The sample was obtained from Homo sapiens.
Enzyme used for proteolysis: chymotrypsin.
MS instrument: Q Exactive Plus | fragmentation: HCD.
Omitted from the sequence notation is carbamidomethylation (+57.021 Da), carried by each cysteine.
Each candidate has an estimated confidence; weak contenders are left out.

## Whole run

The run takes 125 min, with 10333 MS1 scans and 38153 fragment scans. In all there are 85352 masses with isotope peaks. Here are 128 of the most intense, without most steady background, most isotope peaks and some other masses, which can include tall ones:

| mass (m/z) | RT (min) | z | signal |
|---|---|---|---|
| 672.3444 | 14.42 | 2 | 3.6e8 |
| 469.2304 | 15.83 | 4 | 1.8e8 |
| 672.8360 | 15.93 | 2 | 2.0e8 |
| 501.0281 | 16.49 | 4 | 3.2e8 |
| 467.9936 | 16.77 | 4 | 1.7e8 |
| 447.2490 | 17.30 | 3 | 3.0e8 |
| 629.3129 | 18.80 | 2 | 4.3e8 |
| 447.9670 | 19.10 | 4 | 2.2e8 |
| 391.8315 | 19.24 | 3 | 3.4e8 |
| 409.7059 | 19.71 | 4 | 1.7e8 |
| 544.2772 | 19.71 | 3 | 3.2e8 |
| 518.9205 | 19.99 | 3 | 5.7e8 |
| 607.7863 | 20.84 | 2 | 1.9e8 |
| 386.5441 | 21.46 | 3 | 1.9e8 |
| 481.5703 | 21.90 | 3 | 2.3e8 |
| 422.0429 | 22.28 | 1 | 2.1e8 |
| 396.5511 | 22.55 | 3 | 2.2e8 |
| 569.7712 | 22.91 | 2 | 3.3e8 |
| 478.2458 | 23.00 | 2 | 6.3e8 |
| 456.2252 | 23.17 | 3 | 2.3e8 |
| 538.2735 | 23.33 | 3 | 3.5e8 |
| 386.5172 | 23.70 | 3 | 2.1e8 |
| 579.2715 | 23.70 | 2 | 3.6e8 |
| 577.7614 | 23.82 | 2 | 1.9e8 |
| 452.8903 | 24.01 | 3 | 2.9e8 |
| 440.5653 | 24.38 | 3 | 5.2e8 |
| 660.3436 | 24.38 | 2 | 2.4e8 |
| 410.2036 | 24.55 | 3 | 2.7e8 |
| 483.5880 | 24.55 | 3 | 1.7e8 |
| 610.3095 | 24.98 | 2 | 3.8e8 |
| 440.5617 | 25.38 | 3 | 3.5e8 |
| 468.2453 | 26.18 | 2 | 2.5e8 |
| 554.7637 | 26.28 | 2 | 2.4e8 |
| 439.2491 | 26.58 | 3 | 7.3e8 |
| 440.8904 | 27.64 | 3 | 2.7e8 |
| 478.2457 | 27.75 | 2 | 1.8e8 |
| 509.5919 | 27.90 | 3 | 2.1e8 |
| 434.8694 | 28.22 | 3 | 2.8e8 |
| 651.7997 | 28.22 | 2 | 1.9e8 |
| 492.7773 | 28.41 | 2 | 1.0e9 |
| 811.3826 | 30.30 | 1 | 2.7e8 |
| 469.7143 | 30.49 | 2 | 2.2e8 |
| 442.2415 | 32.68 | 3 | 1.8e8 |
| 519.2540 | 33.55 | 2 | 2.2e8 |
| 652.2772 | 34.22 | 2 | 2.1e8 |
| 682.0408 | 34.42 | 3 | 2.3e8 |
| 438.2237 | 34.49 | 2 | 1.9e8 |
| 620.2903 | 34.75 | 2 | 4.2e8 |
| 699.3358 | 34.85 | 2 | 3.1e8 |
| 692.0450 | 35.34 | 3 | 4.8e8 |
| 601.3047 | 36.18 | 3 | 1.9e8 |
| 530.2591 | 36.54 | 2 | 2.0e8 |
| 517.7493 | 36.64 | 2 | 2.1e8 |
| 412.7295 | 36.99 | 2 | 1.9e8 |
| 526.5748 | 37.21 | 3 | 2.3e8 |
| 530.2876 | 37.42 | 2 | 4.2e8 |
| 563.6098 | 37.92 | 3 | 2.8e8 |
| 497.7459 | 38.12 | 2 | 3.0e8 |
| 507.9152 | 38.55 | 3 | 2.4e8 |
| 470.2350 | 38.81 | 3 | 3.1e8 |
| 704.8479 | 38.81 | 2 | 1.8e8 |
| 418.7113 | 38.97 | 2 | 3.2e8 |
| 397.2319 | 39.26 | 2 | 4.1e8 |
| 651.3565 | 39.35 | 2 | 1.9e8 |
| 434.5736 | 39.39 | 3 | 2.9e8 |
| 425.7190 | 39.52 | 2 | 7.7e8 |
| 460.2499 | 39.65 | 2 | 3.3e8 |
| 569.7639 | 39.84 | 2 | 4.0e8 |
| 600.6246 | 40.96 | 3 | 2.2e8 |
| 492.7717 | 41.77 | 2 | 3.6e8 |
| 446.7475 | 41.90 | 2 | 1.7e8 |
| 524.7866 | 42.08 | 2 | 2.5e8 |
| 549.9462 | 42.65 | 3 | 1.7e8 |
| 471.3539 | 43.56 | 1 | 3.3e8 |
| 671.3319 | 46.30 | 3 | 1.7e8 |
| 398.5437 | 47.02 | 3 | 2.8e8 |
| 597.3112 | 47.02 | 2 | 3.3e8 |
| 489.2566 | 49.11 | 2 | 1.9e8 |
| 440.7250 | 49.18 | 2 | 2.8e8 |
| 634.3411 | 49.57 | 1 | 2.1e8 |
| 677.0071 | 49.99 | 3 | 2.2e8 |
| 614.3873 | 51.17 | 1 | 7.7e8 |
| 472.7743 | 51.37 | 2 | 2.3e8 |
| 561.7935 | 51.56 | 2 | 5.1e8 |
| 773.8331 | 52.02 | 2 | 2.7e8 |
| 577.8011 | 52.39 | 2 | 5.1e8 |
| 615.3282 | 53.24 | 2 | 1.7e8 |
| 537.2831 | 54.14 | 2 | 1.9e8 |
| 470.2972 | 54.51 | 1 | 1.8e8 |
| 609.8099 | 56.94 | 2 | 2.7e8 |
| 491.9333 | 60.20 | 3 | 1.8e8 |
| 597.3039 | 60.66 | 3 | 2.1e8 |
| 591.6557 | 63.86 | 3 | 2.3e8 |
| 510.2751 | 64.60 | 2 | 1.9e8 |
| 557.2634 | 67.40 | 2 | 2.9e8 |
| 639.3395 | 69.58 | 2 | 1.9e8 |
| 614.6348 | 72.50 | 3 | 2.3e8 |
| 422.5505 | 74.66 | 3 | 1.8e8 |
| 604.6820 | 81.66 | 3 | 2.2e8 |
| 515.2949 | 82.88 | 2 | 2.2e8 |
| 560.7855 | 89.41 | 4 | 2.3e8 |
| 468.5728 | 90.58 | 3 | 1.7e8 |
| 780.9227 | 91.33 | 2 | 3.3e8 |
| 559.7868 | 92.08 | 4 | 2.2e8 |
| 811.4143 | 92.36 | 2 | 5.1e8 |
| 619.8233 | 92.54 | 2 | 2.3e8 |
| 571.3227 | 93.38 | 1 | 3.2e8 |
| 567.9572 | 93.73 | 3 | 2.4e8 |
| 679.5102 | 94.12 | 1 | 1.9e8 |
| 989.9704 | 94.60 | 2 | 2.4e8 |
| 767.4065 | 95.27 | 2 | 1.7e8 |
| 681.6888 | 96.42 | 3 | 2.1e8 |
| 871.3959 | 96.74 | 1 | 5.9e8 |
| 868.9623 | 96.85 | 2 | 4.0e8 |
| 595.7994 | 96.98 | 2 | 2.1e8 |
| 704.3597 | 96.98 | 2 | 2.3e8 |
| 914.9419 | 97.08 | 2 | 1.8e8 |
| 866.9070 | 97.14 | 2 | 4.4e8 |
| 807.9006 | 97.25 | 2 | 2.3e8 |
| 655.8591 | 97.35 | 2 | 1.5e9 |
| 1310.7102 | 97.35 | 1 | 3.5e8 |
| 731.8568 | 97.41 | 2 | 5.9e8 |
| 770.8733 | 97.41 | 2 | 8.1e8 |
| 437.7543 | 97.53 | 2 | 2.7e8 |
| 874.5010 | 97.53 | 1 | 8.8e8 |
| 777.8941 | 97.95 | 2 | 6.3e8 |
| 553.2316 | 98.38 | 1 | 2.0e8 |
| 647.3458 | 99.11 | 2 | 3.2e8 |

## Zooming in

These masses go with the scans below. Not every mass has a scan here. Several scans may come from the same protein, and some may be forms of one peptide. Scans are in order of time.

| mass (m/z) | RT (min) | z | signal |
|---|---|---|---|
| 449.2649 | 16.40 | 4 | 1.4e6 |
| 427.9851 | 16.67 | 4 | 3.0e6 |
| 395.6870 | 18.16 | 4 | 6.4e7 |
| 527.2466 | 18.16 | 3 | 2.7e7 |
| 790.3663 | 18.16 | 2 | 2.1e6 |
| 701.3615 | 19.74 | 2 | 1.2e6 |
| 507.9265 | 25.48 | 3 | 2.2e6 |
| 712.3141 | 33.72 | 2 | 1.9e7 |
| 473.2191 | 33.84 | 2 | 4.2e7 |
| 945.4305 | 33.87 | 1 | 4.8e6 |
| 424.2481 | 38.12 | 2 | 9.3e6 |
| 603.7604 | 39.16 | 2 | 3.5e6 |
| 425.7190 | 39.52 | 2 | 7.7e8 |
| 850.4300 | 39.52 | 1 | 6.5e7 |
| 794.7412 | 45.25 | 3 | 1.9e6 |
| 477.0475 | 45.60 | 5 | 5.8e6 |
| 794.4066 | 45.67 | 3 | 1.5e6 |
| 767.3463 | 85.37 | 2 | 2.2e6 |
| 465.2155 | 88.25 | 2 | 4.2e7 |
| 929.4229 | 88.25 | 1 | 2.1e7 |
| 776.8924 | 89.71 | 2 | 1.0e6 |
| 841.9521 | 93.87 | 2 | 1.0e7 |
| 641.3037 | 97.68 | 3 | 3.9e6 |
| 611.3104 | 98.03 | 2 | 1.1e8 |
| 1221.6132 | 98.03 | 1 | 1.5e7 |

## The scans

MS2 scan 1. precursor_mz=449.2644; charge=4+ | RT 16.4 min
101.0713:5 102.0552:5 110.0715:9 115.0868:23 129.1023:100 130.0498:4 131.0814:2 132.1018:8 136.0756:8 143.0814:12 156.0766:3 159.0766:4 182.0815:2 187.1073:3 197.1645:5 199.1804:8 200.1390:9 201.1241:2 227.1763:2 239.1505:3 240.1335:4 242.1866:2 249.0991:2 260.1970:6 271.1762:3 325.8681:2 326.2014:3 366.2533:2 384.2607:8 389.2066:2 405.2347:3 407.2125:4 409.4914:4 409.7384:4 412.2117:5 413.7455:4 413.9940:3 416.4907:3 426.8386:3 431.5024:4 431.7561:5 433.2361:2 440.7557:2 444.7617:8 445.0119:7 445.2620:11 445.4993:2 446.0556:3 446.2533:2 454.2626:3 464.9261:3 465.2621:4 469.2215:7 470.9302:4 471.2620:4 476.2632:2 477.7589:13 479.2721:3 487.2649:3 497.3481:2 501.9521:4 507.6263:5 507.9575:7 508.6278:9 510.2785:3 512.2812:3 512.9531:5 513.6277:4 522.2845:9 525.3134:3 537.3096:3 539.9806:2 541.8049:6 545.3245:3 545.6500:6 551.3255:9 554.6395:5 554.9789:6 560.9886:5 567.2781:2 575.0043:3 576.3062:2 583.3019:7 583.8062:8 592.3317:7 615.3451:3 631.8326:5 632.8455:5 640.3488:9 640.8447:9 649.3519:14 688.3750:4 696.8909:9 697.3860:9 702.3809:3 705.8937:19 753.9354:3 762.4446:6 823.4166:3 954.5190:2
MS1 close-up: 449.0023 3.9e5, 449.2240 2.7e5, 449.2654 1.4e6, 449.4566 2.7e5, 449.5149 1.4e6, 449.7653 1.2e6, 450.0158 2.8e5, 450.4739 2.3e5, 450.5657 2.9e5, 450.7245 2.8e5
Candidate: AAKIINTKKLSARDHQ [99%]
From: Calcium/calmodulin-dependent protein kinase type II subunit alpha (CAMK2A, Q9UQM7) (or a close relative)
Fragment assignments: 101.0713 = imm Q, 110.0715 = imm H, 115.0868 = a2, 130.0498 = y1-NH3, 143.0814 = b2, 271.1762 = b3, 366.2533 = b4-H2O, 384.2607 = b4, 413.7455 = y14⁴⁺, 413.9940 = y14⁴⁺ isotope, 431.5024 = y15⁴⁺, 431.7561 = y15⁴⁺ isotope, 433.2361 = y11³⁺, 444.7617 = precursor-H2O⁴⁺, 445.0119 = precursor-NH3⁴⁺, 445.2620 = precursor-NH3⁴⁺ isotope, 470.9302 = y12³⁺, 471.2620 = y12³⁺ isotope, 477.7589 = y8²⁺, 497.3481 = b5, 508.6278 = y13³⁺, 541.8049 = y9²⁺, 551.3255 = y14³⁺, 575.0043 = y15³⁺, 592.3317 = y10²⁺, 640.3488 = y11-H2O²⁺, 640.8447 = y11-NH3²⁺, 649.3519 = y11²⁺, 696.8909 = y12-H2O²⁺, 697.3860 = y12-NH3²⁺, 705.8937 = y12²⁺, 954.5190 = y8

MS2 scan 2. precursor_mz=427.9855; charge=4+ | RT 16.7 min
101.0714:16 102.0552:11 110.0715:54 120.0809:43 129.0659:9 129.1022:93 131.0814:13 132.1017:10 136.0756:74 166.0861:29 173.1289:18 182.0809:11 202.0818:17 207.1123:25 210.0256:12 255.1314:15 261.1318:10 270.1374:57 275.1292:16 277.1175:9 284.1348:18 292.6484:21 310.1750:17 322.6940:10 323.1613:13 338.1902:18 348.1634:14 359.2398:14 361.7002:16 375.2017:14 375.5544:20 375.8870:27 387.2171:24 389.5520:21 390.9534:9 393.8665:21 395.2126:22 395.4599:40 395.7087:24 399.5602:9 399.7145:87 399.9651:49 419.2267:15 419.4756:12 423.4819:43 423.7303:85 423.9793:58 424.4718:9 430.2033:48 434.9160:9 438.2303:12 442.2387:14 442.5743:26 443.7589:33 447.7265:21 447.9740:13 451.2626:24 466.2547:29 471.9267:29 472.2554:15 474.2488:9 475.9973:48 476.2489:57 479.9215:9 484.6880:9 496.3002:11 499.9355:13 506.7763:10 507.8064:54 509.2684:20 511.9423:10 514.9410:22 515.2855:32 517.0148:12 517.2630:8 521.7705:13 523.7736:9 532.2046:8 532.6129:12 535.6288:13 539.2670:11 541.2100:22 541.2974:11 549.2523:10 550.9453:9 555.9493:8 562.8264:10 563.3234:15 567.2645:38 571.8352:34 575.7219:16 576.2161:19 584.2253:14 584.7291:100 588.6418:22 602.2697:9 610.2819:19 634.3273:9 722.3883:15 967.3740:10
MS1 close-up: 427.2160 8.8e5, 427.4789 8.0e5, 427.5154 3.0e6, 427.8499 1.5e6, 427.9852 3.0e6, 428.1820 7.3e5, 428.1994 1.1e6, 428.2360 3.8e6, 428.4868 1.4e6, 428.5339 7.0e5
Candidate: SARDHQKLEREARI [99%]
From: Calcium/calmodulin-dependent protein kinase type II subunit alpha (CAMK2A, Q9UQM7) (or a close relative)
Fragment assignments: 101.0714 = imm Q, 102.0552 = imm E, 110.0715 = imm H, 131.0814 = a2, 132.1017 = y1, 275.1292 = b5-H2O²⁺, 284.1348 = b5²⁺, 322.6940 = y5²⁺, 348.1634 = b6²⁺, 359.2398 = y3, 387.2171 = y6²⁺, 423.4819 = precursor-H2O⁴⁺, 423.7303 = precursor-NH3⁴⁺, 423.9793 = precursor-NH3⁴⁺ isotope, 430.2033 = b4, 443.7589 = y7²⁺, 507.8064 = y8²⁺, 539.2670 = a5, 541.2974 = y13³⁺, 549.2523 = b5-H2O, 562.8264 = y9-H2O²⁺, 563.3234 = y9-NH3²⁺, 567.2645 = b5, 571.8352 = y9²⁺

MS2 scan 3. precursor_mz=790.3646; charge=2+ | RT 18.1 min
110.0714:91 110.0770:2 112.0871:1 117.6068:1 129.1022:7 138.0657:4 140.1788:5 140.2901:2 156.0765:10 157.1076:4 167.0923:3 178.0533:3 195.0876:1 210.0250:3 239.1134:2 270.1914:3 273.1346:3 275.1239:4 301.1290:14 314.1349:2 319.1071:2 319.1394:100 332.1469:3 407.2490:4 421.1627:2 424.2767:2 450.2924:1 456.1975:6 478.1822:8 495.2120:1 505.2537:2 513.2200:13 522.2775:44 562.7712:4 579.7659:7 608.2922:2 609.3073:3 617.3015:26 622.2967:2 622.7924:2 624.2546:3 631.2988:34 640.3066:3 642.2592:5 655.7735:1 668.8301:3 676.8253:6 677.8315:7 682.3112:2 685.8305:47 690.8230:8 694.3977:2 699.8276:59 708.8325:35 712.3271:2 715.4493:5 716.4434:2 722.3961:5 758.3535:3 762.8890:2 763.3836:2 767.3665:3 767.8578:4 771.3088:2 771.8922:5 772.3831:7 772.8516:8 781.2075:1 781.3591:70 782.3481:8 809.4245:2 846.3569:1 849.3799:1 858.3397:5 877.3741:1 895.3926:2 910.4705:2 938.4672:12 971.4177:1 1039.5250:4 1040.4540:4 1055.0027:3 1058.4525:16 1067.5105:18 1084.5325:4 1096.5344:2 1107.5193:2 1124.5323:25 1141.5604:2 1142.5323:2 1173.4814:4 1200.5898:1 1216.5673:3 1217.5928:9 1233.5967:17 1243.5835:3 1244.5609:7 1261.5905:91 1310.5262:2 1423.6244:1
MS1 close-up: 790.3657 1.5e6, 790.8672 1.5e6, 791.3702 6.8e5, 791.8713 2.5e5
Candidate: RLHDSISEEGHHY [99%]
From: Calcium/calmodulin-dependent protein kinase type II subunit alpha (CAMK2A, Q9UQM7)
Fragment assignments: 110.0714 = imm H, 112.0871 = imm R-NH3, 167.0923 = int. GH-CO, 195.0876 = int. GH, 270.1914 = b2, 275.1239 = int. HH, 301.1290 = y2-H2O, 319.1394 = y2, 332.1469 = int. GHH, 407.2490 = b3, 456.1975 = y3, 495.2120 = y4-H2O, 505.2537 = b4-NH3, 513.2200 = y4, 522.2775 = b4, 562.7712 = b10²⁺, 609.3073 = b5, 622.2967 = b11-H2O²⁺, 622.7924 = b11-NH3²⁺, 624.2546 = y5-H2O, 631.2988 = b11²⁺, 642.2592 = y5, 655.7735 = y11²⁺, 690.8230 = b12-H2O²⁺, 694.3977 = a6, 699.8276 = b12²⁺, 722.3961 = b6, 771.3088 = y6, 781.3591 = precursor-H2O²⁺, 809.4245 = b7, 858.3397 = y7, 910.4705 = a8, 938.4672 = b8, 971.4177 = y8, 1040.4540 = y9-H2O, 1058.4525 = y9, 1067.5105 = b9, 1096.5344 = a10, 1124.5323 = b10, 1173.4814 = y10, 1233.5967 = a11, 1243.5835 = b11-H2O, 1244.5609 = b11-NH3, 1261.5905 = b11, 1310.5262 = y11, 1423.6244 = y12

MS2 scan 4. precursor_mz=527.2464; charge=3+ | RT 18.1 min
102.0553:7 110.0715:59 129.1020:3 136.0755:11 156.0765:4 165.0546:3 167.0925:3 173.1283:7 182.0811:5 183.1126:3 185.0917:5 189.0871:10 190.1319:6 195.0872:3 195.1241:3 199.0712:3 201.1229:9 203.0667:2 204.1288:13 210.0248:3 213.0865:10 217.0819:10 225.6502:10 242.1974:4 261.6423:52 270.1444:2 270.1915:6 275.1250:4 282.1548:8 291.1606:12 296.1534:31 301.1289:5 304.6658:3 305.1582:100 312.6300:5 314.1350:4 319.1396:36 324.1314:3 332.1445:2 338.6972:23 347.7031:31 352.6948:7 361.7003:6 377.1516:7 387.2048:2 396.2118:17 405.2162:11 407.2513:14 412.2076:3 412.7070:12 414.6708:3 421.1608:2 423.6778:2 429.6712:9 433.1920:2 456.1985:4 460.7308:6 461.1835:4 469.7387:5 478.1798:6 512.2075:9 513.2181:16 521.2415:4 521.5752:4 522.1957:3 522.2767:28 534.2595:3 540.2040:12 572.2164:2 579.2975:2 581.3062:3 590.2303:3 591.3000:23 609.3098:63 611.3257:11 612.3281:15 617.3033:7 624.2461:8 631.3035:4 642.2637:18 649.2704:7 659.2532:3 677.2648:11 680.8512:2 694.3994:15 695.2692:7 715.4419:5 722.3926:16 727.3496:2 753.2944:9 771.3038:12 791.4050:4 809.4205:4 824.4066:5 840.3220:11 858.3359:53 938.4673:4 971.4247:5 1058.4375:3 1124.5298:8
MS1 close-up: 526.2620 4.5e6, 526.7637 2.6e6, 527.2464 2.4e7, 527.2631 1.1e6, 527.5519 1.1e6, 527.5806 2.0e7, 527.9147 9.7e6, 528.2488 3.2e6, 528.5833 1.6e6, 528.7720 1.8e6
Same neutral mass as scan 3, at another charge and at about the same time. The peaks in common include that scan's b11²⁺, y2, y3, y4, y5, y6, y7 and y8.
Candidate: RLHDSISEEGHHY [99%]
From: Calcium/calmodulin-dependent protein kinase type II subunit alpha (CAMK2A, Q9UQM7)
Fragment assignments: 102.0553 = imm E, 110.0715 = imm H, 136.0755 = imm Y, 167.0925 = int. GH-CO, 173.1283 = int. SI-CO, 182.0811 = y1, 183.1126 = int. SI-H2O, 189.0871 = int. SE-CO, 195.0872 = int. GH, 195.1241 = b3-H2O²⁺, 199.0712 = int. SE-H2O, 201.1229 = int. SI, 203.0667 = int. DS, 204.1288 = b3²⁺, 217.0819 = int. SE, 242.1974 = a2, 261.6423 = b4²⁺, 270.1915 = b2, 275.1250 = int. HH, 296.1534 = b5-H2O²⁺, 301.1289 = y2-H2O, 305.1582 = b5²⁺, 312.6300 = y5-H2O²⁺, 319.1396 = y2, 324.1314 = int. EGH, 332.1445 = int. GHH, 352.6948 = b6-H2O²⁺, 361.7003 = b6²⁺, 377.1516 = y6-H2O²⁺, 396.2118 = b7-H2O²⁺, 405.2162 = b7²⁺, 407.2513 = b3, 429.6712 = y7²⁺, 456.1985 = y3, 460.7308 = b8-H2O²⁺, 469.7387 = b8²⁺, 513.2181 = y4, 521.2415 = precursor-H2O³⁺, 521.5752 = precursor-NH3³⁺, 522.2767 = b4, 534.2595 = b9²⁺, 591.3000 = b5-H2O, 609.3098 = b5, 624.2461 = y5-H2O, 631.3035 = b11²⁺, 642.2637 = y5, 694.3994 = a6, 722.3926 = b6, 753.2944 = y6-H2O, 771.3038 = y6, 809.4205 = b7, 840.3220 = y7-H2O, 858.3359 = y7, 938.4673 = b8, 971.4247 = y8, 1124.5298 = b10

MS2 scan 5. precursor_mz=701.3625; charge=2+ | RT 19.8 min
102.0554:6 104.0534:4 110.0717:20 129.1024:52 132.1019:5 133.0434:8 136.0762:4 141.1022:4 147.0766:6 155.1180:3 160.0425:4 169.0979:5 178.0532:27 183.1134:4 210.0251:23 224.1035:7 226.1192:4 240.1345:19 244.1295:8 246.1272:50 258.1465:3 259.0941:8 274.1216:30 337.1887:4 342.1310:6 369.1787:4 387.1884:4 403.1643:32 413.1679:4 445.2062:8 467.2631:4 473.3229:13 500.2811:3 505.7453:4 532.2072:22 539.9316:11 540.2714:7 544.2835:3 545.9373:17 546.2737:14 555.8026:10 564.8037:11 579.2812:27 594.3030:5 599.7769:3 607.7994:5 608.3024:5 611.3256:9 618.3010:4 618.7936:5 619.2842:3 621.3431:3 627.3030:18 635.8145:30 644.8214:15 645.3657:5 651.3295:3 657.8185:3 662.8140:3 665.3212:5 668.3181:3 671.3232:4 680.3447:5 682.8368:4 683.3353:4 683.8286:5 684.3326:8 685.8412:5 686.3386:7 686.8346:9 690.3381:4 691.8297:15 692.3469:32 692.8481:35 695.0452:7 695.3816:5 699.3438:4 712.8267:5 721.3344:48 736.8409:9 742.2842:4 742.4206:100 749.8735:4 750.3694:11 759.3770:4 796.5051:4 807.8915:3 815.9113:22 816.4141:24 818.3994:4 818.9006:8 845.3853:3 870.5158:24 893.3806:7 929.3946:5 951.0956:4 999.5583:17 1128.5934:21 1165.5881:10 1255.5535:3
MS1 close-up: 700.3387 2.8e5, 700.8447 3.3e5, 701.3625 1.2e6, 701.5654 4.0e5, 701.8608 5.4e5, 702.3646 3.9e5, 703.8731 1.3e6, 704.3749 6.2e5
Candidate: CLEEKPGDRGKL [99%]
From: Large ribosomal subunit protein uL2 (RPL8, P62917)
Fragment assignments: 102.0554 = imm E, 132.1019 = y1, 133.0434 = a1, 240.1345 = int. EK-H2O, 246.1272 = a2, 258.1465 = int. EK, 259.0941 = int. EE, 274.1216 = b2, 369.1787 = int. EEK-H2O, 387.1884 = int. EEK, 403.1643 = b3, 473.3229 = y4, 500.2811 = y9²⁺, 532.2072 = b4, 555.8026 = y10-H2O²⁺, 564.8037 = y10²⁺, 611.3256 = int. PGDRGK, 621.3431 = y11²⁺, 627.3030 = b11-NH3²⁺, 635.8145 = b11²⁺, 645.3657 = y6, 692.8481 = precursor-NH3²⁺, 742.4206 = y7, 870.5158 = y8, 929.3946 = b8, 999.5583 = y9, 1128.5934 = y10

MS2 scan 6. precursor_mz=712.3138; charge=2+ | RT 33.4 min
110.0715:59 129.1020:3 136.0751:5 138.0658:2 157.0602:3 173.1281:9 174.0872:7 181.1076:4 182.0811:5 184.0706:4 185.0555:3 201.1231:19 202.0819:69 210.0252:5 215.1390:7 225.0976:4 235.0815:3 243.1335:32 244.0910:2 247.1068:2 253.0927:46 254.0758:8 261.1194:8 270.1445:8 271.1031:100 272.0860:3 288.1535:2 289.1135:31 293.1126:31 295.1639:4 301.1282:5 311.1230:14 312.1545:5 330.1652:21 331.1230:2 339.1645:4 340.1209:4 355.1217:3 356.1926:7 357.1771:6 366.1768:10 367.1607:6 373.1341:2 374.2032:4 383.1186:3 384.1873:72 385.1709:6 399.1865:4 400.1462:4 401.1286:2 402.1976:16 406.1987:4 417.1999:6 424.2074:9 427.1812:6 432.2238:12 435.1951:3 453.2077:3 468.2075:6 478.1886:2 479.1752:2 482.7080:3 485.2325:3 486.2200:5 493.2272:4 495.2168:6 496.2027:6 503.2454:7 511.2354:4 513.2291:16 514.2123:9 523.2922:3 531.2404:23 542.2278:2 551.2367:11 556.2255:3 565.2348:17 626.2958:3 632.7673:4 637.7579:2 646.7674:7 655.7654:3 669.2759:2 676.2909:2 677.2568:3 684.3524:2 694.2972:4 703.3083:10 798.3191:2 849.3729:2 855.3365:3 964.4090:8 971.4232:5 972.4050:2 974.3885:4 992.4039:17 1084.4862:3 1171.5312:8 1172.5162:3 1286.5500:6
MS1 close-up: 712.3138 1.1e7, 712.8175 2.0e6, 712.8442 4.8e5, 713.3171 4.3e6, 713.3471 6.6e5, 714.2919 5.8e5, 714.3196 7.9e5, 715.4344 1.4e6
Candidate: HDSISEEGHHYL [99%]
From: Calcium/calmodulin-dependent protein kinase type II subunit alpha (CAMK2A, Q9UQM7)
Fragment assignments: 110.0715 = imm H, 136.0751 = imm Y, 225.0976 = a2, 235.0815 = b2-H2O, 253.0927 = b2, 270.1445 = int. SIS-H2O, 288.1535 = int. SIS, 295.1639 = y2, 312.1545 = int. ISE-H2O, 330.1652 = int. ISE, 340.1209 = b3, 432.2238 = y3, 435.1951 = b4-H2O, 453.2077 = b4, 486.2200 = y8²⁺, 556.2255 = b10-H2O²⁺, 565.2348 = b10²⁺, 626.2958 = y5, 637.7579 = b11-H2O²⁺, 646.7674 = b11²⁺, 669.2759 = b6, 703.3083 = precursor-H2O²⁺, 798.3191 = b7, 855.3365 = b8, 964.4090 = a9, 971.4232 = y8, 974.3885 = b9-H2O, 992.4039 = b9, 1084.4862 = y9, 1171.5312 = y10, 1286.5500 = y11

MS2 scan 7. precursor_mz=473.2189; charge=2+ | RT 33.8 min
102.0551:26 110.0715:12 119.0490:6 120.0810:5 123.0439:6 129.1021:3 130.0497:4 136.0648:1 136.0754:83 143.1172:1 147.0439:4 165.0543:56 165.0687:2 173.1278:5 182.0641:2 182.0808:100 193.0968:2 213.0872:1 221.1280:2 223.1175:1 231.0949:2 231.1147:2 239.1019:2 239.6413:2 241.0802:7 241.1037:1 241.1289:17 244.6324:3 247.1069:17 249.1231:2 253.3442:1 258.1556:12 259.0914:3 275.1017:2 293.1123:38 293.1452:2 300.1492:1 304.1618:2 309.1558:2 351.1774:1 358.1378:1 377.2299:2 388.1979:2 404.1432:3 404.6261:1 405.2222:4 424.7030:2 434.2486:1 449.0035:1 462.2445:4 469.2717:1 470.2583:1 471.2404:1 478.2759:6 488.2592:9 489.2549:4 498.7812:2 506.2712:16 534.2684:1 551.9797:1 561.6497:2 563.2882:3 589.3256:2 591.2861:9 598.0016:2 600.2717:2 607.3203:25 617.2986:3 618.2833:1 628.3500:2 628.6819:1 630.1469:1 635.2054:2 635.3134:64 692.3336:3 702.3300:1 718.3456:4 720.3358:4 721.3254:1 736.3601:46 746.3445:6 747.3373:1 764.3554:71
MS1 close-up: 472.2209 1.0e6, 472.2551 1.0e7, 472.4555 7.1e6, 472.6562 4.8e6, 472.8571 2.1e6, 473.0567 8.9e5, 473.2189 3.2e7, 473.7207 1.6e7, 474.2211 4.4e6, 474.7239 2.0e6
Candidate: TRFTEEY [99%]
From: Calcium/calmodulin-dependent protein kinase type II subunit alpha (CAMK2A, Q9UQM7)
Fragment assignments: 102.0551 = imm E, 120.0810 = imm F, 136.0754 = imm Y, 182.0808 = y1, 213.0872 = int. TE-H2O, 221.1280 = int. FT-CO, 231.0949 = int. TE, 231.1147 = int. FT-H2O, 241.0802 = int. EE-H2O, 241.1289 = b2-NH3, 244.6324 = b4-H2O²⁺, 249.1231 = int. FT, 258.1556 = b2, 259.0914 = int. EE, 293.1123 = y2-H2O, 309.1558 = b5-H2O²⁺, 377.2299 = a3, 388.1979 = b3-NH3, 405.2222 = b3, 478.2759 = a4, 488.2592 = b4-H2O, 506.2712 = b4, 534.2684 = int. RFTE, 607.3203 = a5, 617.2986 = b5-H2O, 618.2833 = b5-NH3, 635.3134 = b5, 736.3601 = a6, 746.3445 = b6-H2O, 764.3554 = b6

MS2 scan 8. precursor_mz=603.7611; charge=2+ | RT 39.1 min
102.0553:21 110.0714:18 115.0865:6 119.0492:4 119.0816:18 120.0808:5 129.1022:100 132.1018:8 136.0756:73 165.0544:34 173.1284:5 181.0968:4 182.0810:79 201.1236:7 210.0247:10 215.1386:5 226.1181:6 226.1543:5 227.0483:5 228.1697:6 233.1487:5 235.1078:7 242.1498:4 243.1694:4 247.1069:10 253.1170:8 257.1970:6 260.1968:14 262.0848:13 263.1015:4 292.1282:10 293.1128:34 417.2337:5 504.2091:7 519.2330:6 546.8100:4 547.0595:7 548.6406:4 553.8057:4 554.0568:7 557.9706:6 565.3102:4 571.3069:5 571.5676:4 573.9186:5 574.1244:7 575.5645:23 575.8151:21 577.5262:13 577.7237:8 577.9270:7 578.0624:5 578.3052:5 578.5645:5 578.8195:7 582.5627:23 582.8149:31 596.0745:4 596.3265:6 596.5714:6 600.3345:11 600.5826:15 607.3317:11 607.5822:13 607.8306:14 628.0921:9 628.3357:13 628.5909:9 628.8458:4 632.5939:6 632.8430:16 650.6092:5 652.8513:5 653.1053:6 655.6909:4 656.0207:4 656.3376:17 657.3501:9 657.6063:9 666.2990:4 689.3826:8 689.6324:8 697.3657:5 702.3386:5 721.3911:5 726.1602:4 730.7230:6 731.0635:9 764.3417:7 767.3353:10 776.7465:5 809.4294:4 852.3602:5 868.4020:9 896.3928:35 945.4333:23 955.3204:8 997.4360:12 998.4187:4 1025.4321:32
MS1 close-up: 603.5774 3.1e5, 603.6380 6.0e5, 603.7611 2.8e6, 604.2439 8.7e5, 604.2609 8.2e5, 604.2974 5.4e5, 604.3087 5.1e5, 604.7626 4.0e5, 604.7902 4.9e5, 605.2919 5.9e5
Compared with scan 7, this peptide measures about 261.08 Da heavier. Recurring here: that scan's y1. Shifted by that mass: scan 7's b2 to 519.2330 (b4 here), b3 to 666.2990 (b5 here), b5 to 896.3928 (b7 here), b6 to 1025.4321 (b8 here).
Candidate: TCTRFTEEY [90%]
From: Calcium/calmodulin-dependent protein kinase type II subunit alpha (CAMK2A, Q9UQM7)
Fragment assignments: 102.0553 = imm E, 120.0808 = imm F, 136.0756 = imm Y, 182.0810 = y1, 262.0848 = b2, 293.1128 = y2-H2O, 504.2091 = b8-H2O²⁺, 519.2330 = b4, 666.2990 = b5, 896.3928 = b7, 945.4333 = y7, 997.4360 = a8, 1025.4321 = b8

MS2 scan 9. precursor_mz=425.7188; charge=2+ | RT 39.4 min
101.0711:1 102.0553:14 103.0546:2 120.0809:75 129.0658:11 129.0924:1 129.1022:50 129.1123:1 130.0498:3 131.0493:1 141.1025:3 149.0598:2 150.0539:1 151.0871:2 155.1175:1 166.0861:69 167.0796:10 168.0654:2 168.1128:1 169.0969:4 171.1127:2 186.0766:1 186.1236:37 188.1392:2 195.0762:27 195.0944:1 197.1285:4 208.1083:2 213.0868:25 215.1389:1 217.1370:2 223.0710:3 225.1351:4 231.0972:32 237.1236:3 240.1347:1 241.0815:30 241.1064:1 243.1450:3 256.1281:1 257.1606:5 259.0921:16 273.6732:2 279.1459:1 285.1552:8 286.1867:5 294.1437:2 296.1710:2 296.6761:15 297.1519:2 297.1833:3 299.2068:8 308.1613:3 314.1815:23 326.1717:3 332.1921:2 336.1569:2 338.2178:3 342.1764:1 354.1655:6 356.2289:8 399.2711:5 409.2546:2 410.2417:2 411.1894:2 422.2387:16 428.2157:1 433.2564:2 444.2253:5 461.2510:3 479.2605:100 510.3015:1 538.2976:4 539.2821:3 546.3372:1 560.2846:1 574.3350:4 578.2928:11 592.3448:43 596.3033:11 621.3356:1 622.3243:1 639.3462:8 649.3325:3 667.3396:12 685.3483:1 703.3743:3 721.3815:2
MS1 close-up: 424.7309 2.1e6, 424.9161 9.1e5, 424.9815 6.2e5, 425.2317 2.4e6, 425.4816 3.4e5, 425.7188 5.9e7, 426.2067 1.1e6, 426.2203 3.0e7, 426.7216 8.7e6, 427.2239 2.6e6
Candidate: EELGKGAF [99%]
From: Calcium/calmodulin-dependent protein kinase type II subunit alpha (CAMK2A, Q9UQM7) (or a close relative)
Fragment assignments: 101.0711 = int. GA-CO, 102.0553 = a1, 120.0809 = imm F, 129.0658 = int. GA, 166.0861 = y1, 171.1127 = int. LG, 186.1236 = int. GK, 231.0972 = a2, 237.1236 = y2, 240.1347 = y5²⁺, 241.0815 = b2-H2O, 243.1450 = int. GKG, 257.1606 = int. KGA, 259.0921 = b2, 279.1459 = b5²⁺, 294.1437 = y3, 296.6761 = y6²⁺, 299.2068 = int. LGK, 314.1815 = int. GKGA, 354.1655 = b3-H2O, 356.2289 = int. LGKG, 411.1894 = b4-H2O, 422.2387 = y4, 479.2605 = y5, 539.2821 = b5-H2O, 592.3448 = y6, 596.3033 = b6-H2O, 667.3396 = b7-H2O, 685.3483 = b7, 703.3743 = y7-H2O, 721.3815 = y7

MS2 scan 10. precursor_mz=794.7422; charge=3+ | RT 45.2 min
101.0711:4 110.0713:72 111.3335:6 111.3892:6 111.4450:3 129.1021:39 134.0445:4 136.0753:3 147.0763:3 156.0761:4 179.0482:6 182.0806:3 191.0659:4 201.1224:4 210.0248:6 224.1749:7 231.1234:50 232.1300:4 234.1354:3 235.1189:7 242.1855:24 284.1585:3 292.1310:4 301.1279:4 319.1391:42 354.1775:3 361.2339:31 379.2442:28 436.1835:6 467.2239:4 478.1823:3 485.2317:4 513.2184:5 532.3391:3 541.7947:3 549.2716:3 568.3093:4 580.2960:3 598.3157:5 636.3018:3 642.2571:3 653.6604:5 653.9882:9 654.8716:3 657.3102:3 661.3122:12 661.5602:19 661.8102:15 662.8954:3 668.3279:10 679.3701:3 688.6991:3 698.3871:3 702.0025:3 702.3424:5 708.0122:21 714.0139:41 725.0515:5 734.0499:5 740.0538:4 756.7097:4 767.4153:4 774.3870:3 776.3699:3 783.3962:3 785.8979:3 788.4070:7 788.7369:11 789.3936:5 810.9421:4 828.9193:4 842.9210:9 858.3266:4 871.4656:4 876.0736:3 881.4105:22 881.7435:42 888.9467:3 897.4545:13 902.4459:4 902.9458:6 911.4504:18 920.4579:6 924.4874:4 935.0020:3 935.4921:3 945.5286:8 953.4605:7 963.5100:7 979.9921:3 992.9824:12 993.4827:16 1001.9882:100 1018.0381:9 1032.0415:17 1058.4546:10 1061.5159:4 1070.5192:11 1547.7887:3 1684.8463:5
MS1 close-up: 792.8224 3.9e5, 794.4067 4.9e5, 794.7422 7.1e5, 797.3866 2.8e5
Candidate: LKHPNIVRLHDSISEEGHHY at M+1 [99%]
From: Calcium/calmodulin-dependent protein kinase type II subunit alpha (CAMK2A, Q9UQM7)
Fragment assignments: 110.0713 = imm H, 136.0753 = imm Y, 182.0806 = y1, 201.1224 = int. SI, 224.1749 = b2-H2O, 235.1189 = int. HP, 242.1855 = b2, 301.1279 = y2-H2O, 319.1391 = y2, 361.2339 = b3-H2O, 379.2442 = b3, 513.2184 = y4, 642.2571 = y5, 668.3279 = y17³⁺, 714.0139 = y18³⁺, 756.7097 = y19³⁺, 788.4070 = precursor-H2O³⁺, 788.7369 = precursor-NH3³⁺, 935.0020 = b16²⁺, 953.4605 = y16²⁺, 963.5100 = b17²⁺, 992.9824 = y17-H2O²⁺, 993.4827 = y17-NH3²⁺, 1001.9882 = y17²⁺, 1032.0415 = b18²⁺, 1058.4546 = y9, 1061.5159 = y18-H2O²⁺, 1070.5192 = y18²⁺

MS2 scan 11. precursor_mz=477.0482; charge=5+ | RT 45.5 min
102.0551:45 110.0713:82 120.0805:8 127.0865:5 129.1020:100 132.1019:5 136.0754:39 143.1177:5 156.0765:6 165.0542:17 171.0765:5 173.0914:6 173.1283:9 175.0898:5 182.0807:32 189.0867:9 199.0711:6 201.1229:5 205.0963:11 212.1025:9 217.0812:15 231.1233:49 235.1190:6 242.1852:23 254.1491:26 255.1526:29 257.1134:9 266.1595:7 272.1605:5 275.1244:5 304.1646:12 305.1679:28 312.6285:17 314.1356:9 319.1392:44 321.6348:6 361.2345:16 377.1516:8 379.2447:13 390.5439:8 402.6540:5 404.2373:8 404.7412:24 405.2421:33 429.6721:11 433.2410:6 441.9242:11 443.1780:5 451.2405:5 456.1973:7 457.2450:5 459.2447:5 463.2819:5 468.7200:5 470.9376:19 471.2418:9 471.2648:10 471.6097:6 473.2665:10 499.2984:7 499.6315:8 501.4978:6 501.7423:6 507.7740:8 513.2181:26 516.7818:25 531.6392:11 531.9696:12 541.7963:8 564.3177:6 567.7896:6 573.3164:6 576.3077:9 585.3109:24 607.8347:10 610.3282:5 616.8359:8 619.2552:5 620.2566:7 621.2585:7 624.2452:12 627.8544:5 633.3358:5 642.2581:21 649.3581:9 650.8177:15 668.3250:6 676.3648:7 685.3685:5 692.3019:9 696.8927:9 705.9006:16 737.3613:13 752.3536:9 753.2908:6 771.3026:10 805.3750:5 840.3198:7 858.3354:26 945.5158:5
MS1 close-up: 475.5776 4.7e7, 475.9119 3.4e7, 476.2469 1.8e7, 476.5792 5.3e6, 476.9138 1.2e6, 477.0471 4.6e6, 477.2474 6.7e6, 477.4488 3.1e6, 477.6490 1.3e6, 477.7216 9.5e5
Against scan 4, this peptide measures about 801.49 Da heavier. Recurring here: scan 4's y1, y2, y3, y4, y5, y6, y7 and y7²⁺. Moved by the same mass, divided by the ion's charge: that scan's b5²⁺ to 705.9006 (b12²⁺ here).
Candidate: LKHPNIVRLHDSISEEGHHY [99%]
From: Calcium/calmodulin-dependent protein kinase type II subunit alpha (CAMK2A, Q9UQM7)
Fragment assignments: 102.0551 = imm E, 110.0713 = imm H, 127.0865 = b3³⁺, 136.0754 = imm Y, 182.0807 = y1, 242.1852 = b2, 257.1134 = y4²⁺, 312.6285 = y5-H2O²⁺, 319.1392 = y2, 321.6348 = y5²⁺, 361.2345 = b3-H2O, 377.1516 = y6-H2O²⁺, 379.2447 = b3, 429.6721 = y7²⁺, 441.9242 = b11³⁺, 456.1973 = y3, 470.9376 = b12³⁺, 513.2181 = y4, 573.3164 = b5-NH3, 624.2452 = y5-H2O, 642.2581 = y5, 668.3250 = y17³⁺, 696.8927 = b12-H2O²⁺, 705.9006 = b12²⁺, 753.2908 = y6-H2O, 771.3026 = y6, 840.3198 = y7-H2O, 858.3354 = y7

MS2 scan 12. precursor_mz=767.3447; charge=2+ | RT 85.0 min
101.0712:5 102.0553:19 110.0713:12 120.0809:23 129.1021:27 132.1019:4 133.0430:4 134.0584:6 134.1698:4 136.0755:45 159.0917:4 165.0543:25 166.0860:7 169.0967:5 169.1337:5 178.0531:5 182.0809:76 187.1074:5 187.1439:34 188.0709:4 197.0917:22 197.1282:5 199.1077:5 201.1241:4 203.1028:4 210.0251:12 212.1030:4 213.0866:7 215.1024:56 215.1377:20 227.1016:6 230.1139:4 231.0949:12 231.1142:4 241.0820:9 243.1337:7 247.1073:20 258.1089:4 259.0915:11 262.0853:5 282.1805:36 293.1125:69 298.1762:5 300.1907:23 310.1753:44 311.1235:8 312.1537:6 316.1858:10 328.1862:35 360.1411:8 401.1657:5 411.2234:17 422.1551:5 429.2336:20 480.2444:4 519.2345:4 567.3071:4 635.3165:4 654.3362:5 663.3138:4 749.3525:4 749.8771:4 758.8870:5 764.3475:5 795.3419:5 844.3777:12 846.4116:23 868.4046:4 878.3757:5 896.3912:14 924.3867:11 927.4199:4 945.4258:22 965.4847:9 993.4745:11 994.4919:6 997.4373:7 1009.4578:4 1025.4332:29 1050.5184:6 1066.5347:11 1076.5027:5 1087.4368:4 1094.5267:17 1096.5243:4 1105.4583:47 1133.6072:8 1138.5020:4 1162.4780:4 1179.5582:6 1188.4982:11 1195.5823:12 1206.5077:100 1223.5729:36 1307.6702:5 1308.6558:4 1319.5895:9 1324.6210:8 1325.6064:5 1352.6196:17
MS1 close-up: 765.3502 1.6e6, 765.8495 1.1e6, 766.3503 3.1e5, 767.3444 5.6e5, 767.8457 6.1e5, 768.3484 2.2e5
Relative to scan 8, this peptide measures about 327.17 Da heavier. The peaks in common include scan 8's y1 and y7. Shifted by that mass: scan 8's b4 to 846.4116 (b7 here), b5 to 993.4745 (b8 here), b7 to 1223.5729 (b10 here), b8 to 1352.6196 (b11 here).
Candidate: (+42.01)-ATITCTRFTEEY [99%]
From: Calcium/calmodulin-dependent protein kinase type II subunit alpha (CAMK2A, Q9UQM7)
Fragment assignments: 102.0553 = imm E, 120.0809 = imm F, 133.0430 = imm C(cam), 136.0755 = imm Y, 182.0809 = y1, 187.1074 = a2, 187.1439 = int. TI-CO, 197.0917 = b2-H2O, 197.1282 = int. TI-H2O, 203.1028 = int. TE-CO, 213.0866 = int. TE-H2O, 215.1024 = b2, 215.1377 = int. TI, 231.0949 = int. TE, 241.0820 = int. EE-H2O, 259.0915 = int. EE, 262.0853 = int. TC, 293.1125 = y2-H2O, 298.1762 = int. TIT-H2O, 300.1907 = a3, 310.1753 = b3-H2O, 311.1235 = y2, 316.1858 = int. TIT, 328.1862 = b3, 360.1411 = int. TEE, 411.2234 = b4-H2O, 422.1551 = y3-H2O, 429.2336 = b4, 519.2345 = int. TCTR, 844.3777 = y6, 846.4116 = b7, 927.4199 = y7-H2O, 945.4258 = y7, 965.4847 = a8, 993.4745 = b8, 1066.5347 = a9, 1094.5267 = b9, 1105.4583 = y8, 1188.4982 = y9-H2O, 1195.5823 = a10, 1206.5077 = y9, 1223.5729 = b10, 1319.5895 = y10, 1324.6210 = a11, 1352.6196 = b11

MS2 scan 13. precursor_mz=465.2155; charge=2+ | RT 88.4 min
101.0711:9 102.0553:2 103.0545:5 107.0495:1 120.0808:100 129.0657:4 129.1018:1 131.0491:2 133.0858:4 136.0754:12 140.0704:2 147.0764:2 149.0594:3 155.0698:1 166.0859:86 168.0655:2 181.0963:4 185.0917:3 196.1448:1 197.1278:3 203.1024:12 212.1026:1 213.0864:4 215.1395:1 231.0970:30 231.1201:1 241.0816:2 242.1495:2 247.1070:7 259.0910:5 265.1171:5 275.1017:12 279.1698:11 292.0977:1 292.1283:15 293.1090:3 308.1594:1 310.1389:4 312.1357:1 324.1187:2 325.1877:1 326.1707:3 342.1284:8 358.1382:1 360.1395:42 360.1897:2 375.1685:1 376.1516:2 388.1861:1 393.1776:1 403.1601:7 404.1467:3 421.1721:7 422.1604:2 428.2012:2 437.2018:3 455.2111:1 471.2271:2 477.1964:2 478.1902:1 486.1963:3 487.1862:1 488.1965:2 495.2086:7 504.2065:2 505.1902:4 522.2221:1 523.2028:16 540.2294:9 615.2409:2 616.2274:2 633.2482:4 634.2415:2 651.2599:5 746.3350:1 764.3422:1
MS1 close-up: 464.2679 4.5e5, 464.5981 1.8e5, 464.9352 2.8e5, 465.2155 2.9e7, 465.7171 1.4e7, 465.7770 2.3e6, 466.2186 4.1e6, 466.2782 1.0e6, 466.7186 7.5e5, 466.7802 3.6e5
Candidate: TEEYQLF [99%]
From: Calcium/calmodulin-dependent protein kinase type II subunit alpha (CAMK2A, Q9UQM7)
Fragment assignments: 101.0711 = imm Q, 102.0553 = imm E, 120.0808 = imm F, 136.0754 = imm Y, 166.0859 = y1, 203.1024 = a2, 213.0864 = b2-H2O, 231.0970 = b2, 241.0816 = int. EE-H2O, 242.1495 = int. QL, 259.0910 = int. EE, 279.1698 = y2, 292.1283 = int. YQ, 342.1284 = b3-H2O, 360.1395 = b3, 403.1601 = int. EYQ-H2O, 421.1721 = int. EYQ, 495.2086 = a4, 505.1902 = b4-H2O, 523.2028 = b4, 633.2482 = b5-H2O, 651.2599 = b5, 746.3350 = b6-H2O, 764.3422 = b6

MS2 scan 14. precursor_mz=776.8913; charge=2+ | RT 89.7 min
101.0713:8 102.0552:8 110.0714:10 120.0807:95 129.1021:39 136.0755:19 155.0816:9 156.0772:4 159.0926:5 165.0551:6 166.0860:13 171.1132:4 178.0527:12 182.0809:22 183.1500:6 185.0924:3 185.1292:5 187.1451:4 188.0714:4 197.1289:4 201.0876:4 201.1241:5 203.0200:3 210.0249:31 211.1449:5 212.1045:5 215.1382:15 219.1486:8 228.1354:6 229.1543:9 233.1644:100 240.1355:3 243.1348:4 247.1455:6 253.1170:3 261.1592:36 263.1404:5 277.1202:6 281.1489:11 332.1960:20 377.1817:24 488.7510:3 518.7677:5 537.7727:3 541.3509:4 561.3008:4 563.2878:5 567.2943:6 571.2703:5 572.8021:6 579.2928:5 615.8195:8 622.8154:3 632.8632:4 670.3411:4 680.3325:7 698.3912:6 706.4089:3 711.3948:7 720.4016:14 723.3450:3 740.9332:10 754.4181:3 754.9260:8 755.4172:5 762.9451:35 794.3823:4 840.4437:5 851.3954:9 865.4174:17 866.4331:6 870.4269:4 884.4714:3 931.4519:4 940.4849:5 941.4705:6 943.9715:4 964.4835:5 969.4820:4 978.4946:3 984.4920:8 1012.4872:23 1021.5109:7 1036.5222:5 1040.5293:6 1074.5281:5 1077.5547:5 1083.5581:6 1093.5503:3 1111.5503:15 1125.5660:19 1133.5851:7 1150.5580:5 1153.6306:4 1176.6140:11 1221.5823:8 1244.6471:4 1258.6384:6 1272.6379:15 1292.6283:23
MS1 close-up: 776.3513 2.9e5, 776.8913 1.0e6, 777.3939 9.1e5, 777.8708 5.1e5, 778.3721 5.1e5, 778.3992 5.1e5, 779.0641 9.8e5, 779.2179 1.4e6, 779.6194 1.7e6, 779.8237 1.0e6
Candidate: FIAAEGIHTGQFVY [99%]
From: Large ribosomal subunit protein uL2 (RPL8, P62917)
Fragment assignments: 101.0713 = imm Q, 102.0552 = imm E, 110.0714 = imm H, 120.0807 = imm F, 136.0755 = imm Y, 171.1132 = int. GI, 182.0809 = y1, 185.1292 = int. IA, 201.0876 = int. AE, 219.1486 = int. FV-CO, 233.1644 = a2, 247.1455 = int. FV, 261.1592 = b2, 263.1404 = y2-H2O, 281.1489 = y2, 332.1960 = b3, 563.2878 = b11²⁺, 851.3954 = y7, 940.4849 = b9, 964.4835 = y8, 1021.5109 = y9, 1125.5660 = b11, 1150.5580 = y10, 1221.5823 = y11, 1244.6471 = a12, 1272.6379 = b12, 1292.6283 = y12

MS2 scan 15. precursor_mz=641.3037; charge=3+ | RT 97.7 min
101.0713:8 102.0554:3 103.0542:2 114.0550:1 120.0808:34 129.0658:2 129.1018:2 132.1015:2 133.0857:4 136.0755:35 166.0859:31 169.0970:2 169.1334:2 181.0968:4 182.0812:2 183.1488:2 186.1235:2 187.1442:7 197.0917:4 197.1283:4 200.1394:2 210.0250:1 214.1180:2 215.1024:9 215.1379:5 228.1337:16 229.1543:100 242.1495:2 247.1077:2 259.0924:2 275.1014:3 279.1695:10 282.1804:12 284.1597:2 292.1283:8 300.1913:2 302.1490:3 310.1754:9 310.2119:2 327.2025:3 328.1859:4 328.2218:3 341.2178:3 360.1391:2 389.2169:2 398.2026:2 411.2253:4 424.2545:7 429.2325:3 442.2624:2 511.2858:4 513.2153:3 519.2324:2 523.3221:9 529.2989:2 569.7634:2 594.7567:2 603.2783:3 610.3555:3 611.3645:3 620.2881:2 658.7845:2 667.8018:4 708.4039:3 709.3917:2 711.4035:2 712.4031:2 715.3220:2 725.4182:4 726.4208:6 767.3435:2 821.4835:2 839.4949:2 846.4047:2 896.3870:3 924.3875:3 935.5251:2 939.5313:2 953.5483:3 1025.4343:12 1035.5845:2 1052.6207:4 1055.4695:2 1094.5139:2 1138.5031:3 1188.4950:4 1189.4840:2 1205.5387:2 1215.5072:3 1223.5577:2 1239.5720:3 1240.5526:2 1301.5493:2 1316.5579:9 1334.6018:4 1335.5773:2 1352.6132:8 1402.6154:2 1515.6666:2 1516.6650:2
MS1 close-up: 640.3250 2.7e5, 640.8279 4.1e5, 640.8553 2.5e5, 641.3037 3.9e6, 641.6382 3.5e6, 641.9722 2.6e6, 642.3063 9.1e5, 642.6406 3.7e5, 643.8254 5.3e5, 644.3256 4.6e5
Compared with scan 12, this peptide measures about 388.21 Da heavier. The peaks in common include scan 12's b2, b3, b4, b7, b9, b10 and b11.
Candidate: (+42.01)-ATITCTRFTEEYQLF [99%]
From: Calcium/calmodulin-dependent protein kinase type II subunit alpha (CAMK2A, Q9UQM7)
Fragment assignments: 101.0713 = imm Q, 102.0554 = imm E, 114.0550 = b1, 120.0808 = imm F, 136.0755 = imm Y, 166.0859 = y1, 197.0917 = b2-H2O, 215.1024 = b2, 279.1695 = y2, 300.1913 = a3, 310.1754 = b3-H2O, 328.1859 = b3, 360.1391 = int. TEE, 389.2169 = y3-H2O, 411.2253 = b4-H2O, 429.2325 = b4, 519.2324 = int. TCTR, 603.2783 = b10-H2O²⁺, 667.8018 = b11-H2O²⁺, 846.4047 = b7, 1094.5139 = b9, 1223.5577 = b10, 1334.6018 = b11-H2O, 1335.5773 = b11-NH3, 1352.6132 = b11, 1515.6666 = b12, 1516.6650 = b12 isotope
Looks chimeric with: INITSPVINVPL, charge 2, m/z 640.38; its peaks: 132.1015 = y1, 228.1337 = b2, 229.1543 = y2, 328.2218 = y3, 341.2178 = b3, 442.2624 = b4, 529.2989 = b5, 725.4182 = b7

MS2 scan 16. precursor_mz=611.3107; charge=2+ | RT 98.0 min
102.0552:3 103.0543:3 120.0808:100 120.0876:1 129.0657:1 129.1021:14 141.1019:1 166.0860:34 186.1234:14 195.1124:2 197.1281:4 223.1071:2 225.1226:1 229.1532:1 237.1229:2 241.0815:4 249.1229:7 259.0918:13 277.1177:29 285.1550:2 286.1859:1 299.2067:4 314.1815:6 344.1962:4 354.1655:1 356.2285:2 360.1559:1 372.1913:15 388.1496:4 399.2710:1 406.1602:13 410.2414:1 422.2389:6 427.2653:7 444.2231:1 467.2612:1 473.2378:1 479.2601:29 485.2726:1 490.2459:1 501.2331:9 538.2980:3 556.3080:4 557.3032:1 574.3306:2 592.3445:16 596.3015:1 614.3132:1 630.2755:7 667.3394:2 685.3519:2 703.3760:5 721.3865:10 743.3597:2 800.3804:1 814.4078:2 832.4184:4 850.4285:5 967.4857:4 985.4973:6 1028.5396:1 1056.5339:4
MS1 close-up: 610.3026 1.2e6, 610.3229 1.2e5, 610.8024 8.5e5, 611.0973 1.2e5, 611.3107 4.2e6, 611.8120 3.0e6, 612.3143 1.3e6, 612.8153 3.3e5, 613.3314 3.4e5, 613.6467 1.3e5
Relative to scan 9, this peptide measures about 371.18 Da heavier. Recurring here: scan 9's y1, y2, y4, y5, y6 and y7. Moved by the same mass: that scan's b2 to 630.2755 (b5 here), b7 to 1056.5339 (b10 here).
Candidate: (-17.03)-QLFEELGKGAF [99%]
From: Calcium/calmodulin-dependent protein kinase type II subunit alpha (CAMK2A, Q9UQM7) (or a close relative)
Fragment assignments: 102.0552 = imm E, 120.0808 = imm F, 129.0657 = int. GA, 166.0860 = y1, 186.1234 = int. GK, 197.1281 = a2, 225.1226 = b2, 237.1229 = y2, 241.0815 = int. EE-H2O, 249.1229 = int. FE-CO, 259.0918 = int. EE, 277.1177 = int. FE, 299.2067 = int. LGK, 314.1815 = int. GKGA, 344.1962 = a3, 356.2285 = int. LGKG, 372.1913 = b3, 388.1496 = int. FEE-H2O, 406.1602 = int. FEE, 422.2389 = y4, 473.2378 = a4, 479.2601 = y5, 490.2459 = y9-H2O²⁺, 501.2331 = b4, 592.3445 = y6, 630.2755 = b5, 703.3760 = y7-H2O, 721.3865 = y7, 743.3597 = b6, 800.3804 = b7, 832.4184 = y8-H2O, 850.4285 = y8, 967.4857 = b9-H2O, 985.4973 = b9, 1028.5396 = a10, 1056.5339 = b10

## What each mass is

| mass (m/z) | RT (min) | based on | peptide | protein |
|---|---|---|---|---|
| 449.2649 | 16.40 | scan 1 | AAKIINTKKLSARDHQ | CAMK2A (or a close relative) |
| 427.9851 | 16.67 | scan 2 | SARDHQKLEREARI | CAMK2A (or a close relative) |
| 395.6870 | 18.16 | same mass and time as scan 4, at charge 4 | RLHDSISEEGHHY | CAMK2A |
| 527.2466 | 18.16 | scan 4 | RLHDSISEEGHHY | CAMK2A |
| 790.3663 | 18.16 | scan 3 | RLHDSISEEGHHY | CAMK2A |
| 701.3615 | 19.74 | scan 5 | CLEEKPGDRGKL | RPL8 |
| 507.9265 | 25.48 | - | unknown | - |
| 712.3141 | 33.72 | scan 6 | HDSISEEGHHYL | CAMK2A |
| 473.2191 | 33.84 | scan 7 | TRFTEEY | CAMK2A |
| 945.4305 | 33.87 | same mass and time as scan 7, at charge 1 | TRFTEEY | CAMK2A |
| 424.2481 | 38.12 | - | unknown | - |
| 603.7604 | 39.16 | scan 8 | TCTRFTEEY | CAMK2A |
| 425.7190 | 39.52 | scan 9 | EELGKGAF | CAMK2A (or a close relative) |
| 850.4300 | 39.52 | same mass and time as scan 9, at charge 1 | EELGKGAF | CAMK2A (or a close relative) |
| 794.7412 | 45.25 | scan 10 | LKHPNIVRLHDSISEEGHHY at M+1 | CAMK2A |
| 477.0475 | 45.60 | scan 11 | LKHPNIVRLHDSISEEGHHY | CAMK2A |
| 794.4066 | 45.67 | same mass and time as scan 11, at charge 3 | LKHPNIVRLHDSISEEGHHY | CAMK2A |
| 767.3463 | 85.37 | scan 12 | (+42.01)-ATITCTRFTEEY | CAMK2A |
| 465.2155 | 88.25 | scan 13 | TEEYQLF | CAMK2A |
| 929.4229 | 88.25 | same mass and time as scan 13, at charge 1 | TEEYQLF | CAMK2A |
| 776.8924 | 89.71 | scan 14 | FIAAEGIHTGQFVY | RPL8 |
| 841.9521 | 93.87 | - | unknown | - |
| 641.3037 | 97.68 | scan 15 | (+42.01)-ATITCTRFTEEYQLF | CAMK2A |
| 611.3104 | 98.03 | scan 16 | (-17.03)-QLFEELGKGAF | CAMK2A (or a close relative) |
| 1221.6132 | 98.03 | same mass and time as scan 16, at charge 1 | (-17.03)-QLFEELGKGAF | CAMK2A (or a close relative) |

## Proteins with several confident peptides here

- Scans 1, 2, 3, 4, 6, 7, 8, 9, 10, 11, 12, 13, 15 and 16: 12 peptides of Calcium/calmodulin-dependent protein kinase type II subunit alpha (CAMK2A, Q9UQM7). These scans cover residues 2-24, 40-63 and 67-87 of its 478 residues. 4 of the peptides could also come from a close relative.
- Scans 5 and 14: 2 peptides of Large ribosomal subunit protein uL2 (RPL8, P62917). These scans cover residues 76-89 and 115-126 of its 257 residues.